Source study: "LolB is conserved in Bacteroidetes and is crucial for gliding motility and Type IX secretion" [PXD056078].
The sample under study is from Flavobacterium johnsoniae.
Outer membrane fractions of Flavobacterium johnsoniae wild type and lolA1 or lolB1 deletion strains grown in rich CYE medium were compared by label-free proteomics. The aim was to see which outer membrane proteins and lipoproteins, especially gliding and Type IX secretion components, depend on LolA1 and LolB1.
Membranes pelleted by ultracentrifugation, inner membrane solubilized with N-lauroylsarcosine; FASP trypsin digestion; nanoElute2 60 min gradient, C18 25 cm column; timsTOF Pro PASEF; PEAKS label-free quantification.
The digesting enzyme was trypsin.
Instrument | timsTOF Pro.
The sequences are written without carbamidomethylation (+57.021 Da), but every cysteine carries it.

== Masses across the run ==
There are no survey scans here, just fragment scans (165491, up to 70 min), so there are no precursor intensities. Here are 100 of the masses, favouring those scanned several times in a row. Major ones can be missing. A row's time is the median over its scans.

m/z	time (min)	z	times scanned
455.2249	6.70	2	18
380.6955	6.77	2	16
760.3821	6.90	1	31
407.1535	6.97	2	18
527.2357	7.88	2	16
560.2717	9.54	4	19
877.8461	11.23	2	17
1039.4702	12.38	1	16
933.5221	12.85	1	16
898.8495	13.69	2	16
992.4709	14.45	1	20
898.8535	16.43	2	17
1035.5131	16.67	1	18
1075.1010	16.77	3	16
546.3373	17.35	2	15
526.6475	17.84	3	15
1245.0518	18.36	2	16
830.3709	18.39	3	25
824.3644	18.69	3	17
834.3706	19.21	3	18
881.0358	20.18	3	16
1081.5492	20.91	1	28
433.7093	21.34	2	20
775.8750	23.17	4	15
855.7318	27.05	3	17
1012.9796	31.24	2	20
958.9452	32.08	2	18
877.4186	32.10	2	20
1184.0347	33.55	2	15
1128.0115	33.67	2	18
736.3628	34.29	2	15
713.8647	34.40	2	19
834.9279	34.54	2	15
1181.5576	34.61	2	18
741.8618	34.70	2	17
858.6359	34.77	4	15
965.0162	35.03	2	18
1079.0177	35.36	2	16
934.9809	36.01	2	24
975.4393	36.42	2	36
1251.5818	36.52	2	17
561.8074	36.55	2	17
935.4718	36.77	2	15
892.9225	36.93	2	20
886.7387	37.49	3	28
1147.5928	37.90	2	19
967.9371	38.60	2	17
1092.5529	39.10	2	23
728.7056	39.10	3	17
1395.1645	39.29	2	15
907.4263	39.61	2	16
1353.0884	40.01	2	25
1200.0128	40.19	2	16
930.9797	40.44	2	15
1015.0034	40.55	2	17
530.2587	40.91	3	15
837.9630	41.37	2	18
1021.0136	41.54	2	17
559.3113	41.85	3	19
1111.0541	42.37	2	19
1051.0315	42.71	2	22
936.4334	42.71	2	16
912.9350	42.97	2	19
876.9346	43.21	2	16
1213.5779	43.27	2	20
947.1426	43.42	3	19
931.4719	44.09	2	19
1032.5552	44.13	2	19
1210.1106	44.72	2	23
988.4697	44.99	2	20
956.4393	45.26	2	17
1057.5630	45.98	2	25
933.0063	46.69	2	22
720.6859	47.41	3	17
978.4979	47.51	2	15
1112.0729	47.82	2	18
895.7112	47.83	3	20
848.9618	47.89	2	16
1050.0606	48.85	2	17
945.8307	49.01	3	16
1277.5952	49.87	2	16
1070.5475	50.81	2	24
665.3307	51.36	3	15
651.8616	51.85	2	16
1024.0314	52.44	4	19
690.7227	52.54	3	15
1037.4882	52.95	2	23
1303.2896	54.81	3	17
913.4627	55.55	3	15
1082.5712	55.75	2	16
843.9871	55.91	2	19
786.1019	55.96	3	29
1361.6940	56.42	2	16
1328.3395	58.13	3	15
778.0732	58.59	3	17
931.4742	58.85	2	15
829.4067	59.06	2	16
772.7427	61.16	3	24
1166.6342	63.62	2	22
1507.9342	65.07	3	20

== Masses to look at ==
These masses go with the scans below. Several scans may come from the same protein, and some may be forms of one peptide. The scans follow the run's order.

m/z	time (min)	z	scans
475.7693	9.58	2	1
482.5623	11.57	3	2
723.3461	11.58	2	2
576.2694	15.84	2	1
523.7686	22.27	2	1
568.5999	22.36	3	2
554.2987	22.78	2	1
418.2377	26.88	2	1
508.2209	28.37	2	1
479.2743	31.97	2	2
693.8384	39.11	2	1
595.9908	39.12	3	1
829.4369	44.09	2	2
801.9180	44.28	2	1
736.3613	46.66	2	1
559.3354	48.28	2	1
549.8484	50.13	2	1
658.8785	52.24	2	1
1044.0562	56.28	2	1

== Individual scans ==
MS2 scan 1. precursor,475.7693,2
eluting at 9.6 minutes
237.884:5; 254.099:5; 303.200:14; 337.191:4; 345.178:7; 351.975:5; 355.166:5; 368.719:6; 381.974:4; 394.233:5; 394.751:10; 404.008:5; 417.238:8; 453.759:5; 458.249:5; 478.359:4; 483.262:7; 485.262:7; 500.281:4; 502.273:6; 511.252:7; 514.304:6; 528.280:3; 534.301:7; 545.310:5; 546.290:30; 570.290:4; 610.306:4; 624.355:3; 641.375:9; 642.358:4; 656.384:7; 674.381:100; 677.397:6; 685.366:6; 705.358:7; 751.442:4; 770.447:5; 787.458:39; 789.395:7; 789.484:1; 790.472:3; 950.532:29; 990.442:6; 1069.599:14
Matched peaks: 303.200 y3, 417.238 y4, 546.290 y5, 674.381 y6, 787.458 y7, 394.233 y7++, 534.301 b4, 705.358 b6, 528.280 y5-H2O, 656.384 y6-H2O, 770.447 y7-NH3
Ranking:
1. YLKENGVK	0.99

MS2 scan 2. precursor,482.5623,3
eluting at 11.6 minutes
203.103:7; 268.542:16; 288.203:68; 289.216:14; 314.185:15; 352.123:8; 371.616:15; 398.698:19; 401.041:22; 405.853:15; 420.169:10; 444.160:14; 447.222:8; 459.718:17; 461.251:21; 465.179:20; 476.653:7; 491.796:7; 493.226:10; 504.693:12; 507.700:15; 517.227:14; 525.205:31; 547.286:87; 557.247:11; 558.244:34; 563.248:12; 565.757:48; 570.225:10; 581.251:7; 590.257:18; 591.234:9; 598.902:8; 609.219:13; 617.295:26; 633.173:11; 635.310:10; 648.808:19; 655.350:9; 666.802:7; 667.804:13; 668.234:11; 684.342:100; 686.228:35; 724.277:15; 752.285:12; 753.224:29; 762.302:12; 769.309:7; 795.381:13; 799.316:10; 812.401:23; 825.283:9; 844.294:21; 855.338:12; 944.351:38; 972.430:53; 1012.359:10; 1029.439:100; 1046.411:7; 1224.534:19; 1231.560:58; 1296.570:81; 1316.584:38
Matched peaks: 288.203 y2, 547.286 y5, 684.342 y6, 812.401 y7, 972.430 y8, 565.757 y10++, 1231.560 y11, 666.802 y12++, 795.381 y7-NH3, 557.247 y10-NH3++
Ranking:
1. LTTTGCQHSGDIR	0.99

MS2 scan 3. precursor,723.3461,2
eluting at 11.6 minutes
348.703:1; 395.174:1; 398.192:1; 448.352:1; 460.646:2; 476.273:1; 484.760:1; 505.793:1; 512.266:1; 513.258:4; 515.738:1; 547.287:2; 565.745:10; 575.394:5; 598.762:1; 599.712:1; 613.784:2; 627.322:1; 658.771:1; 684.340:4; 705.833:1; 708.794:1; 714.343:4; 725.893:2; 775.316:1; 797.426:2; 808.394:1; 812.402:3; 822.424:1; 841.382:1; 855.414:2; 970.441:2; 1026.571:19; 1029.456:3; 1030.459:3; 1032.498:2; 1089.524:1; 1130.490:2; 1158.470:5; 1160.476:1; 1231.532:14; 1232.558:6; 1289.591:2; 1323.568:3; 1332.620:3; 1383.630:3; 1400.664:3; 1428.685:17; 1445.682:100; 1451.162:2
The same neutral mass as scan 2, at another charge and at about the same time. Recurring here: scan 2's y5, y6, y7 and y10++.
Matched peaks: 547.287 y5, 684.340 y6, 812.402 y7, 1029.456 y9, 1130.490 y10, 565.745 y10++, 1231.532 y11, 1332.620 y12, 1158.470 b11, 398.192 y7-NH3++, 714.343 prec-H2O++, 1445.682 prec, 1030.459 y9 iso1
Ranking:
1. LTTTGCQHSGDIR	0.99

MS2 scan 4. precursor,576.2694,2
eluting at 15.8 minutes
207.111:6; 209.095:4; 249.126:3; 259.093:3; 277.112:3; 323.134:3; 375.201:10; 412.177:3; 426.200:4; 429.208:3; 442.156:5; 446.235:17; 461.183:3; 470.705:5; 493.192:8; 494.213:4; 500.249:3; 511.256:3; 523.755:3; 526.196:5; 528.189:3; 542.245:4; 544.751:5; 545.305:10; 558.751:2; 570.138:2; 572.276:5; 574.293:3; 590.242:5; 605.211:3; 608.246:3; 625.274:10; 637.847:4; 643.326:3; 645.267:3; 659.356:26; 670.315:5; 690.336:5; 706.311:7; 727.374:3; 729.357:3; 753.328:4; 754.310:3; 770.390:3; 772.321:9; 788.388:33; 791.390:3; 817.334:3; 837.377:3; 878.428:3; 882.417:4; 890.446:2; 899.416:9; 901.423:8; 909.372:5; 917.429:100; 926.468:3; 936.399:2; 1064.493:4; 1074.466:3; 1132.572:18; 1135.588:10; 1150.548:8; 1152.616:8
Matched peaks: 375.201 y3, 446.235 y4, 545.305 y5, 659.356 y6, 788.388 y7, 917.429 y8, 1064.493 y9, 493.192 b4, 706.311 b6, 429.208 y4-NH3, 770.390 y7-H2O, 899.416 y8-H2O, 523.755 y9-H2O++, 207.111 a2, 259.093 EE internal
Ranking:
1. SFEENVANNK	0.99

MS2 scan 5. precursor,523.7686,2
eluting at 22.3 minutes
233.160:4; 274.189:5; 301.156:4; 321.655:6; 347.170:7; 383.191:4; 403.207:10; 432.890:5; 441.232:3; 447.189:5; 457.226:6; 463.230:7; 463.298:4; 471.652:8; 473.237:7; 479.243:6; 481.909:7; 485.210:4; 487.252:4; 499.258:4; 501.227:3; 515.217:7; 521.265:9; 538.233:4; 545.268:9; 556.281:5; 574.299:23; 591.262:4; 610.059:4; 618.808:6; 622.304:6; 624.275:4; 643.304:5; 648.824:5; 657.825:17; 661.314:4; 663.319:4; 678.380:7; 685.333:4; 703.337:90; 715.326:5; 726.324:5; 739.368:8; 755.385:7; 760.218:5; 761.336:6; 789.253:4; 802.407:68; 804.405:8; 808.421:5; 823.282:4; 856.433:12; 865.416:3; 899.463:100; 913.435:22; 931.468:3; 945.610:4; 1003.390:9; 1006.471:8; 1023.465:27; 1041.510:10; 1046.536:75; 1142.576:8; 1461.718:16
Matched peaks: 274.189 y2, 574.299 y5, 703.337 y6, 802.407 y7, 899.463 y8, 473.237 b4, 499.258 y4-H2O, 556.281 y5-H2O, 685.333 y6-H2O, 441.232 y8-H2O++, 1046.536 prec, 383.191 PVEG internal
Ranking:
1. FPVEGNEVR	0.99

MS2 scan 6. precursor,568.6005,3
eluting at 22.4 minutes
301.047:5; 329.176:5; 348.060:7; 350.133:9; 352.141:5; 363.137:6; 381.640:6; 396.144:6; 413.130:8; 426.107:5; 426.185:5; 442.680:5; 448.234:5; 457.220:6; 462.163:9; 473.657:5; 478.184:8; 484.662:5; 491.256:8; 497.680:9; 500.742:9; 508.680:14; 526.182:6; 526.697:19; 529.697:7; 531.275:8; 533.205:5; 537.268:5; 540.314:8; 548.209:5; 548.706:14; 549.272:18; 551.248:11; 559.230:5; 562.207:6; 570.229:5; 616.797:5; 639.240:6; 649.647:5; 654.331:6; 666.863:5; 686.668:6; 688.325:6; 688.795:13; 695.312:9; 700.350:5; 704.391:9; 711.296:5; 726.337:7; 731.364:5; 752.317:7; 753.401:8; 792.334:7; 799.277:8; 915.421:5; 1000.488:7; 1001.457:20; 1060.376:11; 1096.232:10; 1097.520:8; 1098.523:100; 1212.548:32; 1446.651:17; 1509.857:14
Matched peaks: 654.331 y5, 753.401 y6, 457.220 y7++, 500.742 y8++, 1097.520 y9, 549.272 y9++, 1212.548 y10, 1446.651 y12, 329.176 b4
Ranking:
1. TGVAYDPSCVDHQVR	0.99

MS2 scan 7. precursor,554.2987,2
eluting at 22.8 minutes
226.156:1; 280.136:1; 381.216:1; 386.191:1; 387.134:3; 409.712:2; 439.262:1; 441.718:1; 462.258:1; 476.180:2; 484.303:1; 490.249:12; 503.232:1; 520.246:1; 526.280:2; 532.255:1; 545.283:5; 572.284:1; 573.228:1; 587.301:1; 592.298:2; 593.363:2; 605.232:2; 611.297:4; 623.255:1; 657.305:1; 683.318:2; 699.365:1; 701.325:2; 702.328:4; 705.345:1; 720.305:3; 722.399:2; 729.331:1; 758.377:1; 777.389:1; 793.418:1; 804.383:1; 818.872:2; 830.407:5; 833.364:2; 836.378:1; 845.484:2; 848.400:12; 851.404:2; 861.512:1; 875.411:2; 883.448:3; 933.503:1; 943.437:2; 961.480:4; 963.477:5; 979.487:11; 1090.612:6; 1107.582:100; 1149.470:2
Matched peaks: 593.363 y5, 722.399 y6, 441.718 y7++, 979.487 y8, 490.249 y8++, 226.156 b2, 386.191 b3, 701.325 b6, 848.400 b7, 961.480 b8, 683.318 b6-H2O, 545.283 prec-H2O++, 1107.582 prec, 387.134 PCE internal, 476.180 CEVS internal, 573.228 PCEVS internal, 720.305 PCEVSF internal
Ranking:
1. KPCEVSFIK	0.99

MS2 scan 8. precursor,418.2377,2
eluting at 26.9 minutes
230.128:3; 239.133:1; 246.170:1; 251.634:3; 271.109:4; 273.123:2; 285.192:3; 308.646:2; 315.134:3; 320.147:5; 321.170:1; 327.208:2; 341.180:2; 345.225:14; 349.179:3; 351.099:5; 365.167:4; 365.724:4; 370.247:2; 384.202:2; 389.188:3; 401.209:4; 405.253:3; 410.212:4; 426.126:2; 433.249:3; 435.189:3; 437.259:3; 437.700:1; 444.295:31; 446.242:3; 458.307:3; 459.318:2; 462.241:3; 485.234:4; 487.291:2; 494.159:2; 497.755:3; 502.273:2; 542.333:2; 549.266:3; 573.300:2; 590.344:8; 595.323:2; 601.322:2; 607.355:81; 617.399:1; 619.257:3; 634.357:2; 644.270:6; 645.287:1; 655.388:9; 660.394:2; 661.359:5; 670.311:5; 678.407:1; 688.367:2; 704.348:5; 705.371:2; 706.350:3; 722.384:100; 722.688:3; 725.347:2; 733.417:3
Matched peaks: 345.225 y3, 444.295 y4, 607.355 y5, 722.384 y6, 661.359 b6, 435.189 DYVG internal
Ranking:
1. IDYVGIR	0.99

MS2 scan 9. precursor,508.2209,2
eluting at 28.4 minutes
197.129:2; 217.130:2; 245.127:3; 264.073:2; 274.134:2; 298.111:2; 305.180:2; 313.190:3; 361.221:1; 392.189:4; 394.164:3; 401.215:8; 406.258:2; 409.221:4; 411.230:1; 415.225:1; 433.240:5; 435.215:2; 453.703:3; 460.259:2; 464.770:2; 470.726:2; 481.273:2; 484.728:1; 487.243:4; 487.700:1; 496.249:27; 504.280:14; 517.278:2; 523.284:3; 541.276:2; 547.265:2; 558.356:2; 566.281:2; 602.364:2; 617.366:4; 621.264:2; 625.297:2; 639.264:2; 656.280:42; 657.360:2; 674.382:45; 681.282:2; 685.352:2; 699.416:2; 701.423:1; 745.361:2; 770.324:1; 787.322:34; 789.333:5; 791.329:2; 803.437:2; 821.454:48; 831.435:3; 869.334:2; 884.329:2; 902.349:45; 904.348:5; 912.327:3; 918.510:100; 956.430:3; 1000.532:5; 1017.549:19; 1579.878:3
Matched peaks: 409.221 y3, 496.249 y4, 656.280 y5, 787.322 y6, 394.164 y6++, 902.349 y7, 245.127 y2-NH3, 392.189 y3-NH3
Ranking:
1. LDMCSFSR	0.99

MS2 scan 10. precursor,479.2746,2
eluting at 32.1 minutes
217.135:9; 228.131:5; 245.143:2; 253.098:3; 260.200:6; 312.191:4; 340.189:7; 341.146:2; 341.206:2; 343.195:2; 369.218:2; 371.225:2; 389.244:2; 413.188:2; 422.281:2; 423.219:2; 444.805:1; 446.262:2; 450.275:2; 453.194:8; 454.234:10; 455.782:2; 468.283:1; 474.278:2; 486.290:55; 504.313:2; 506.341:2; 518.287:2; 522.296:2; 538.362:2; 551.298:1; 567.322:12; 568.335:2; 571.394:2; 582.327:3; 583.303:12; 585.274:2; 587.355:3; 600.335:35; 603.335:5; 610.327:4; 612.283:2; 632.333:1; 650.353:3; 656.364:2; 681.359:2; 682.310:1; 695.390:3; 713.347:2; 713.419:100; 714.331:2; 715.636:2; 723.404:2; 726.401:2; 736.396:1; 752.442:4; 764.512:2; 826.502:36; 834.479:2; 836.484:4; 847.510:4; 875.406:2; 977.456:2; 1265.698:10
Matched peaks: 260.200 y2, 389.244 y3, 486.290 y4, 600.335 y5, 713.419 y6, 826.502 y7, 371.225 y3-H2O, 468.283 y4-H2O, 582.327 y5-H2O, 583.303 y5-NH3, 551.298 b5-H2O, 217.135 a2, 340.189 PEI internal, 341.146 NPE internal
Ranking:
1. MILNPEIK	0.99

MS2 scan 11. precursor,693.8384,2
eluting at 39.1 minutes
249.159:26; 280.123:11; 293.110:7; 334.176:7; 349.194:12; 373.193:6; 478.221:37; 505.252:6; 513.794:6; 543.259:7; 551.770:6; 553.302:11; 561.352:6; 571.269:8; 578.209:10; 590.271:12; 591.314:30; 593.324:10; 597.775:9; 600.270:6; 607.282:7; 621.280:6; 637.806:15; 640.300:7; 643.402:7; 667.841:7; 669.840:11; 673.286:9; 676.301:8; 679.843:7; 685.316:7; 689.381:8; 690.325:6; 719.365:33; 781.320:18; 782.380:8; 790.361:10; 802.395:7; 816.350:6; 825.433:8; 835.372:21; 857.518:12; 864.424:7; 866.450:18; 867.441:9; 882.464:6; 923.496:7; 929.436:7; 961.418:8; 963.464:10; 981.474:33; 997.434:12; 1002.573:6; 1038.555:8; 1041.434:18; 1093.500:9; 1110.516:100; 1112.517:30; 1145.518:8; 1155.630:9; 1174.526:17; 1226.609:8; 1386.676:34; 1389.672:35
Matched peaks: 349.194 y3, 591.314 y5, 719.365 y6, 866.450 y7, 981.474 y8, 1110.516 y9, 963.464 y8-H2O, 1093.500 y9-NH3, 249.159 a2, 685.316 prec-NH3++
Ranking:
1. LYEDFQLEAMK	0.99

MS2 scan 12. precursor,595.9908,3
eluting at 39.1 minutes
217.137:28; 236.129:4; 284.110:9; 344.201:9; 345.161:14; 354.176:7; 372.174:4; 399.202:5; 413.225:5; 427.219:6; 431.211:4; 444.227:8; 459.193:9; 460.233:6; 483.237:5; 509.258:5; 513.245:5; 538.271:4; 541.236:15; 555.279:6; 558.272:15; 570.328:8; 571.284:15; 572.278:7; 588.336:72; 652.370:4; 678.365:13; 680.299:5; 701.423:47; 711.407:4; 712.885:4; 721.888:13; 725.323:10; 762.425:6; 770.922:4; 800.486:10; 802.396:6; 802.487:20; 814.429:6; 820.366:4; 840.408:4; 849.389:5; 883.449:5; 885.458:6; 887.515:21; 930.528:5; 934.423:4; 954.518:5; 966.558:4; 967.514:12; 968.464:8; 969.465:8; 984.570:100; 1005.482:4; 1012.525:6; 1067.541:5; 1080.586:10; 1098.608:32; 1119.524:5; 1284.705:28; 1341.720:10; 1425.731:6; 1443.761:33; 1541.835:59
Matched peaks: 588.336 y5, 701.423 y6, 800.486 y7, 887.515 y8, 984.570 y9, 1098.608 y10, 1284.705 y11, 678.365 y12++, 721.888 y13++, 1541.835 y14, 344.201 b3, 802.396 b7, 570.328 y5-H2O, 966.558 y9-H2O, 1080.586 y10-H2O, 1425.731 y13-NH3, 712.885 y13-H2O++, 762.425 y14-H2O++, 413.225 b4-H2O, 968.464 b9-H2O, 969.465 b9-NH3, 1067.541 b10-H2O, 217.137 a2, 427.219 LPDT internal, 444.227 VSAW internal
Ranking:
1. MIVSAWNPSVLPDTKK	0.50
2. MLVSAWNPSVLPDTKK	0.50
Leucine and isoleucine cannot be told apart here.

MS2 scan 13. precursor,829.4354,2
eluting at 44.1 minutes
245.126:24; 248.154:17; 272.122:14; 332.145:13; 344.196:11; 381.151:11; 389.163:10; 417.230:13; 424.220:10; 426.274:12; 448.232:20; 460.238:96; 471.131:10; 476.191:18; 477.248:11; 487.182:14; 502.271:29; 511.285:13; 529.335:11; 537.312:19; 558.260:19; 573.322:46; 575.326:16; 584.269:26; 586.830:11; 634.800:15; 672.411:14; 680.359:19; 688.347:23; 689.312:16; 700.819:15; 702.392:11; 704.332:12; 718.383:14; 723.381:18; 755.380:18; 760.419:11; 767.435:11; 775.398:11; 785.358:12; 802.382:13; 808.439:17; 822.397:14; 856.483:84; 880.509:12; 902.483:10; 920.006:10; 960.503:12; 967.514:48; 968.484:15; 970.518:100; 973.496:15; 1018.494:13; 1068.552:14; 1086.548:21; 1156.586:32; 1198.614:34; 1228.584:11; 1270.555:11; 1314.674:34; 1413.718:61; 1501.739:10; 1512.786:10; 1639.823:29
Matched peaks: 460.238 y4, 573.322 y5, 856.483 y8, 970.518 y9, 1156.586 y10, 1314.674 y12, 1413.718 y13, 344.196 b3, 502.271 b5, 688.347 b6, 802.382 b7, 1198.614 b11, 477.248 y9-NH3++, 785.358 b7-NH3, 968.484 b9-H2O
Ranking:
1. MIVSAWNPSVLPDTK	0.50
2. MLVSAWNPSVLPDTK	0.50
Leucine and isoleucine cannot be told apart here.

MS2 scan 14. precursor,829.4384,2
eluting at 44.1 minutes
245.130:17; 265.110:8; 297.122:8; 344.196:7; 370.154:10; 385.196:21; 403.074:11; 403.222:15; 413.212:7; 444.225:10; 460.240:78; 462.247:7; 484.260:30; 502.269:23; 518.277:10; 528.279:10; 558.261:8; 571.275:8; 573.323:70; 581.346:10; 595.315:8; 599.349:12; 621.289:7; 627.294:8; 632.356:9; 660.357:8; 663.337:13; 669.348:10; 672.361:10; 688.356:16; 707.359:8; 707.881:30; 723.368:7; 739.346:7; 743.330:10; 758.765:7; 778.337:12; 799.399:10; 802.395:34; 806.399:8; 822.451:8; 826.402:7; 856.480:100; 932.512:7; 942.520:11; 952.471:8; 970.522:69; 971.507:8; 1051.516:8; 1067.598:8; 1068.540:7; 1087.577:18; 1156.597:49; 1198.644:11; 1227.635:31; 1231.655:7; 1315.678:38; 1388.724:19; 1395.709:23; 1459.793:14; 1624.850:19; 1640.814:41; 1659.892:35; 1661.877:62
Matched peaks: 460.240 y4, 573.323 y5, 856.480 y8, 970.522 y9, 1156.597 y10, 1227.635 y11, 707.359 y13++, 245.130 b2, 344.196 b3, 502.269 b5, 688.356 b6, 802.395 b7, 1198.644 b11, 1395.709 y13-H2O, 484.260 b5-H2O, 660.357 a6, 444.225 VSAW internal
Ranking:
1. MIVSAWNPSVLPDTK	0.50
2. MLVSAWNPSVLPDTK	0.50
Leucine and isoleucine cannot be told apart here.

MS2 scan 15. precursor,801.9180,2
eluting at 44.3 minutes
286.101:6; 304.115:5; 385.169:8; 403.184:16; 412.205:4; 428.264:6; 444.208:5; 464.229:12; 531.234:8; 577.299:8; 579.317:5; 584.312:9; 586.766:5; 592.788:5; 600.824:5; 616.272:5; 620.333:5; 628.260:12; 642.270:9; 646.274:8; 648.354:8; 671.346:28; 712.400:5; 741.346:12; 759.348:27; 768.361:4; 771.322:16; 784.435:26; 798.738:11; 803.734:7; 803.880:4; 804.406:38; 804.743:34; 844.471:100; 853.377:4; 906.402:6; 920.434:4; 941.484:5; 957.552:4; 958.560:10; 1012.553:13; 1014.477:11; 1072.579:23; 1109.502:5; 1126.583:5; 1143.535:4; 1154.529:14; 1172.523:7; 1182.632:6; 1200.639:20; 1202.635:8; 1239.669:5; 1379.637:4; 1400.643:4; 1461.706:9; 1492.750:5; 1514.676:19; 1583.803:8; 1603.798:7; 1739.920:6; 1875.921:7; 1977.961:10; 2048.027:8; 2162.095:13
Matched peaks: 464.229 y4, 648.354 y6, 844.471 y8, 957.552 y9, 1072.579 y10, 1200.639 y11, 600.824 y11++, 304.115 b3, 403.184 b4, 531.234 b5, 646.274 b6, 759.348 b7, 1182.632 y11-H2O, 286.101 b3-H2O, 385.169 b4-H2O, 628.260 b6-H2O, 741.346 b7-H2O, 444.208 DTVQ internal
Ranking:
1. SDTVQDLPVALMGTR	0.99

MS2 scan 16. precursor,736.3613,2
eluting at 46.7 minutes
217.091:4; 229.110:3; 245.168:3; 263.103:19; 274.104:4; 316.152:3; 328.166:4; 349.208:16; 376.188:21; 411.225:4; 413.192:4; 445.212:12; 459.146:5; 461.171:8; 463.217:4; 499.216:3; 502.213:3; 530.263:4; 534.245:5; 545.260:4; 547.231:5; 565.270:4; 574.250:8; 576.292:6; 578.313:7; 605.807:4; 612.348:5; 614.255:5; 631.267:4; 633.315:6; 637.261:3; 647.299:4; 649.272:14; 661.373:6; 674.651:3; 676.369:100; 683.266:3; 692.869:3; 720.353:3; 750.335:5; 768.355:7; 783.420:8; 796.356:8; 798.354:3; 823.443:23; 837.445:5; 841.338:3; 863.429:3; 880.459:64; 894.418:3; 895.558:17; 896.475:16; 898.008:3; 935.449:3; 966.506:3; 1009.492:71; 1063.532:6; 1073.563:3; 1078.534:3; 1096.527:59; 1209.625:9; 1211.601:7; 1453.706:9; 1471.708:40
Matched peaks: 349.208 y3, 676.369 y6, 823.443 y7, 880.459 y8, 1009.492 y9, 1096.527 y10, 1209.625 y11, 263.103 b2, 376.188 b3, 463.217 b4, 649.272 b6, 796.356 b7, 863.429 y8-NH3, 1078.534 y10-H2O, 445.212 b4-H2O, 574.250 b5-H2O, 631.267 b6-H2O, 768.355 a7, 1471.708 prec, 274.104 SEG internal, 316.152 DLS internal, 328.166 PMV internal, 530.263 PMVTT internal
Ranking:
1. FDLSEGFPMVTTK	0.99

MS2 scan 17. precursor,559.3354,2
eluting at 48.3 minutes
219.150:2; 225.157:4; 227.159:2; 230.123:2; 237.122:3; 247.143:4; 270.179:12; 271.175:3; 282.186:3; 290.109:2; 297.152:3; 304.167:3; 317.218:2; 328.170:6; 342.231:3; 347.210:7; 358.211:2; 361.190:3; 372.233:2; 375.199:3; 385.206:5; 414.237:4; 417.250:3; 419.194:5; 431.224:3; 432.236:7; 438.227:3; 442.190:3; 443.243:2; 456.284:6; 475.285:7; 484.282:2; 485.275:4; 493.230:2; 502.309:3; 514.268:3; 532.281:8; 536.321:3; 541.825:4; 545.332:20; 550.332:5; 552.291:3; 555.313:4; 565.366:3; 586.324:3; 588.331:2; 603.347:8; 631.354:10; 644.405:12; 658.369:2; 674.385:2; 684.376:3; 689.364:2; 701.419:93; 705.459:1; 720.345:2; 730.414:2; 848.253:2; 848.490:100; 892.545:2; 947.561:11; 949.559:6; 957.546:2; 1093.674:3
Matched peaks: 317.218 y3, 545.332 y5, 644.405 y6, 701.419 y7, 848.490 y8, 947.561 y9, 270.179 b3, 417.250 b4, 414.237 y4-H2O, 550.332 prec-H2O++, 219.150 VF-CO internal, 247.143 VF internal, 304.167 VFG internal, 385.206 GVLD internal
Ranking:
1. GLVFGVLDVAK	0.99

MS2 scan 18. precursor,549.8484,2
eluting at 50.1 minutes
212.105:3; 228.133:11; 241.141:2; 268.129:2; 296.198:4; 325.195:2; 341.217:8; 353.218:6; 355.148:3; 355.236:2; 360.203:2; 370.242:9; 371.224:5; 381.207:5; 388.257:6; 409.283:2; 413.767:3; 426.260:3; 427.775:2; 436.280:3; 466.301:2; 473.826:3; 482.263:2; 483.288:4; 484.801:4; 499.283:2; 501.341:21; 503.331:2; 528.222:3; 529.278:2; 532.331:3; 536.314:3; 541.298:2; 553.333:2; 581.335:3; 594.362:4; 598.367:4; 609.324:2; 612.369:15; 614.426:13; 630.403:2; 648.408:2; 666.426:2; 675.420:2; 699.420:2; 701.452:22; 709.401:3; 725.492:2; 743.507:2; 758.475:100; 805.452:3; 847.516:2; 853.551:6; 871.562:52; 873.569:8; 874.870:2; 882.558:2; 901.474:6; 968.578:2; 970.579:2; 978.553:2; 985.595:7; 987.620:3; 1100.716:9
Matched peaks: 388.257 y3, 501.341 y4, 614.426 y5, 701.452 y6, 758.475 y7, 871.562 y8, 436.280 y8++, 985.595 y9, 228.133 b2, 341.217 b3, 598.367 b6, 370.242 y3-H2O, 371.224 y3-NH3, 853.551 y8-H2O, 427.775 y8-NH3++, 968.578 y9-NH3, 484.801 y9-NH3++, 381.207 b4-NH3, 581.335 b6-NH3, 355.236 LLQ internal
Ranking:
1. LNIGSLLQLK	0.99

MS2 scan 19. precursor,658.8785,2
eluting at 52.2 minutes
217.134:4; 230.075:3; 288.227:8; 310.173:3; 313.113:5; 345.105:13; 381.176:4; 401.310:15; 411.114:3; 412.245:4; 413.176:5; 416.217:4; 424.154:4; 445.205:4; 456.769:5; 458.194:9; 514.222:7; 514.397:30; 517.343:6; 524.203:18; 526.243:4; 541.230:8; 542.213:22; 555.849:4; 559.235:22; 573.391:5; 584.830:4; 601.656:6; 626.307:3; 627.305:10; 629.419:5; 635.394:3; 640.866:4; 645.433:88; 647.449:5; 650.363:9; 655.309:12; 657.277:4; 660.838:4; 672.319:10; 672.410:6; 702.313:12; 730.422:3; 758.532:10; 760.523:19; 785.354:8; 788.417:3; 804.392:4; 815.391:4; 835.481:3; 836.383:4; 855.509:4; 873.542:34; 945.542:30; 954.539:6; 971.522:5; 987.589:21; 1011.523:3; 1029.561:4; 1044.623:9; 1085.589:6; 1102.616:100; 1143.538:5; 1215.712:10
Matched peaks: none
Ranking: not identified

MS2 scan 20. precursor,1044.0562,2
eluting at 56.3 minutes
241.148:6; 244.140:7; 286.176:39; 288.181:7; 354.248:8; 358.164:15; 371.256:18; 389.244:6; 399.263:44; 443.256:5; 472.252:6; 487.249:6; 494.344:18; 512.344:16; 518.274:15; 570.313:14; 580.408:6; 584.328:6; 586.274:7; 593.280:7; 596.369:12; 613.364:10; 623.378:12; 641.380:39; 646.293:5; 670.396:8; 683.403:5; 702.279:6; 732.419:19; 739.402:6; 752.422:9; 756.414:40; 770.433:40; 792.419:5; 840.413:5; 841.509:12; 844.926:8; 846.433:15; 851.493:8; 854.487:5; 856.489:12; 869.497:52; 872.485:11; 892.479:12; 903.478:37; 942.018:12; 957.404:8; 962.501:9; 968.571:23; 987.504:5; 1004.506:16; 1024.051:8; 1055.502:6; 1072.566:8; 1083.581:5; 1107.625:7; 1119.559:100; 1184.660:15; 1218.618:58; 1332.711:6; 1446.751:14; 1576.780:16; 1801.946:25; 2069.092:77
Matched peaks: 389.244 y3, 518.274 y4, 732.419 y6, 903.478 y8, 1004.506 y9, 1119.559 y10, 1218.618 y11, 1446.751 y13, 844.926 y15++, 1801.946 y16, 286.176 b3, 399.263 b4, 512.344 b5, 641.380 b6, 756.414 b7, 869.497 b8, 968.571 b9, 1083.581 b10, 1184.660 b11, 613.364 y5-H2O, 987.504 y9-NH3, 892.479 y16-H2O++, 942.018 y17-H2O++, 623.378 b6-H2O, 851.493 b8-H2O
Ranking:
1. SVVIIEDIVDTGNTIEELK	0.99

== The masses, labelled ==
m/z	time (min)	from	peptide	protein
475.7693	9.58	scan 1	YLKENGVK	thyA
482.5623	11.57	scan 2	LTTTGCQHSGDIR	Prokaryotic RING finger family 4 (A5FAM6)
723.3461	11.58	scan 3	LTTTGCQHSGDIR	Prokaryotic RING finger family 4 (A5FAM6)
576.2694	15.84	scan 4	SFEENVANNK	thyA
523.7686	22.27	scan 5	FPVEGNEVR	Prokaryotic RING finger family 4 (A5FAM6)
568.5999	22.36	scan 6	TGVAYDPSCVDHQVR	Prokaryotic RING finger family 4 (A5FAM6)
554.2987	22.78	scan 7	KPCEVSFIK	Hypoxanthine phosphoribosyltransferase (A5FMV8)
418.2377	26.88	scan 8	IDYVGIR	Hypoxanthine phosphoribosyltransferase (A5FMV8)
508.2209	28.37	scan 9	LDMCSFSR	Prokaryotic RING finger family 4 (A5FAM6)
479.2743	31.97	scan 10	MILNPEIK	thyA
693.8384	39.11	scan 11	LYEDFQLEAMK	Prokaryotic RING finger family 4 (A5FAM6)
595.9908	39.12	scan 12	MIVSAWNPSVLPDTKK (I or L uncertain)	thyA
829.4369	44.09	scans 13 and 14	MIVSAWNPSVLPDTK (I or L uncertain)	thyA
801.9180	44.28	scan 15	SDTVQDLPVALMGTR	Prokaryotic RING finger family 4 (A5FAM6)
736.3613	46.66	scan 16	FDLSEGFPMVTTK	thyA
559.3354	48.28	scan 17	GLVFGVLDVAK	Prokaryotic RING finger family 4 (A5FAM6)
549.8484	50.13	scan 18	LNIGSLLQLK	Prokaryotic RING finger family 4 (A5FAM6)
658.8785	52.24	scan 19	not assigned	-
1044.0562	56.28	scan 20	SVVIIEDIVDTGNTIEELK	Hypoxanthine phosphoribosyltransferase (A5FMV8)

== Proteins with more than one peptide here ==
- Scans 1, 4, 10, 12, 13, 14 and 16: 6 peptides of Thymidylate synthase (thyA, A5FJV8). These scans cover residues 36-48, 71-78, 125-150 and 249-256 of its 283 residues.
- Scans 2, 3, 5, 6, 9, 11, 15, 17 and 18: 8 peptides of Prokaryotic RING finger family 4 (Fjoh_4747, A5FAM6). These scans cover residues 453-463, 505-528, 556-576, 636-650, 658-668 and 702-711 of its 746 residues.
- Scans 7, 8 and 20: 3 peptides of Hypoxanthine phosphoribosyltransferase (Fjoh_0421, A5FMV8). These scans cover residues 60-68, 95-113 and 142-148 of its 176 residues.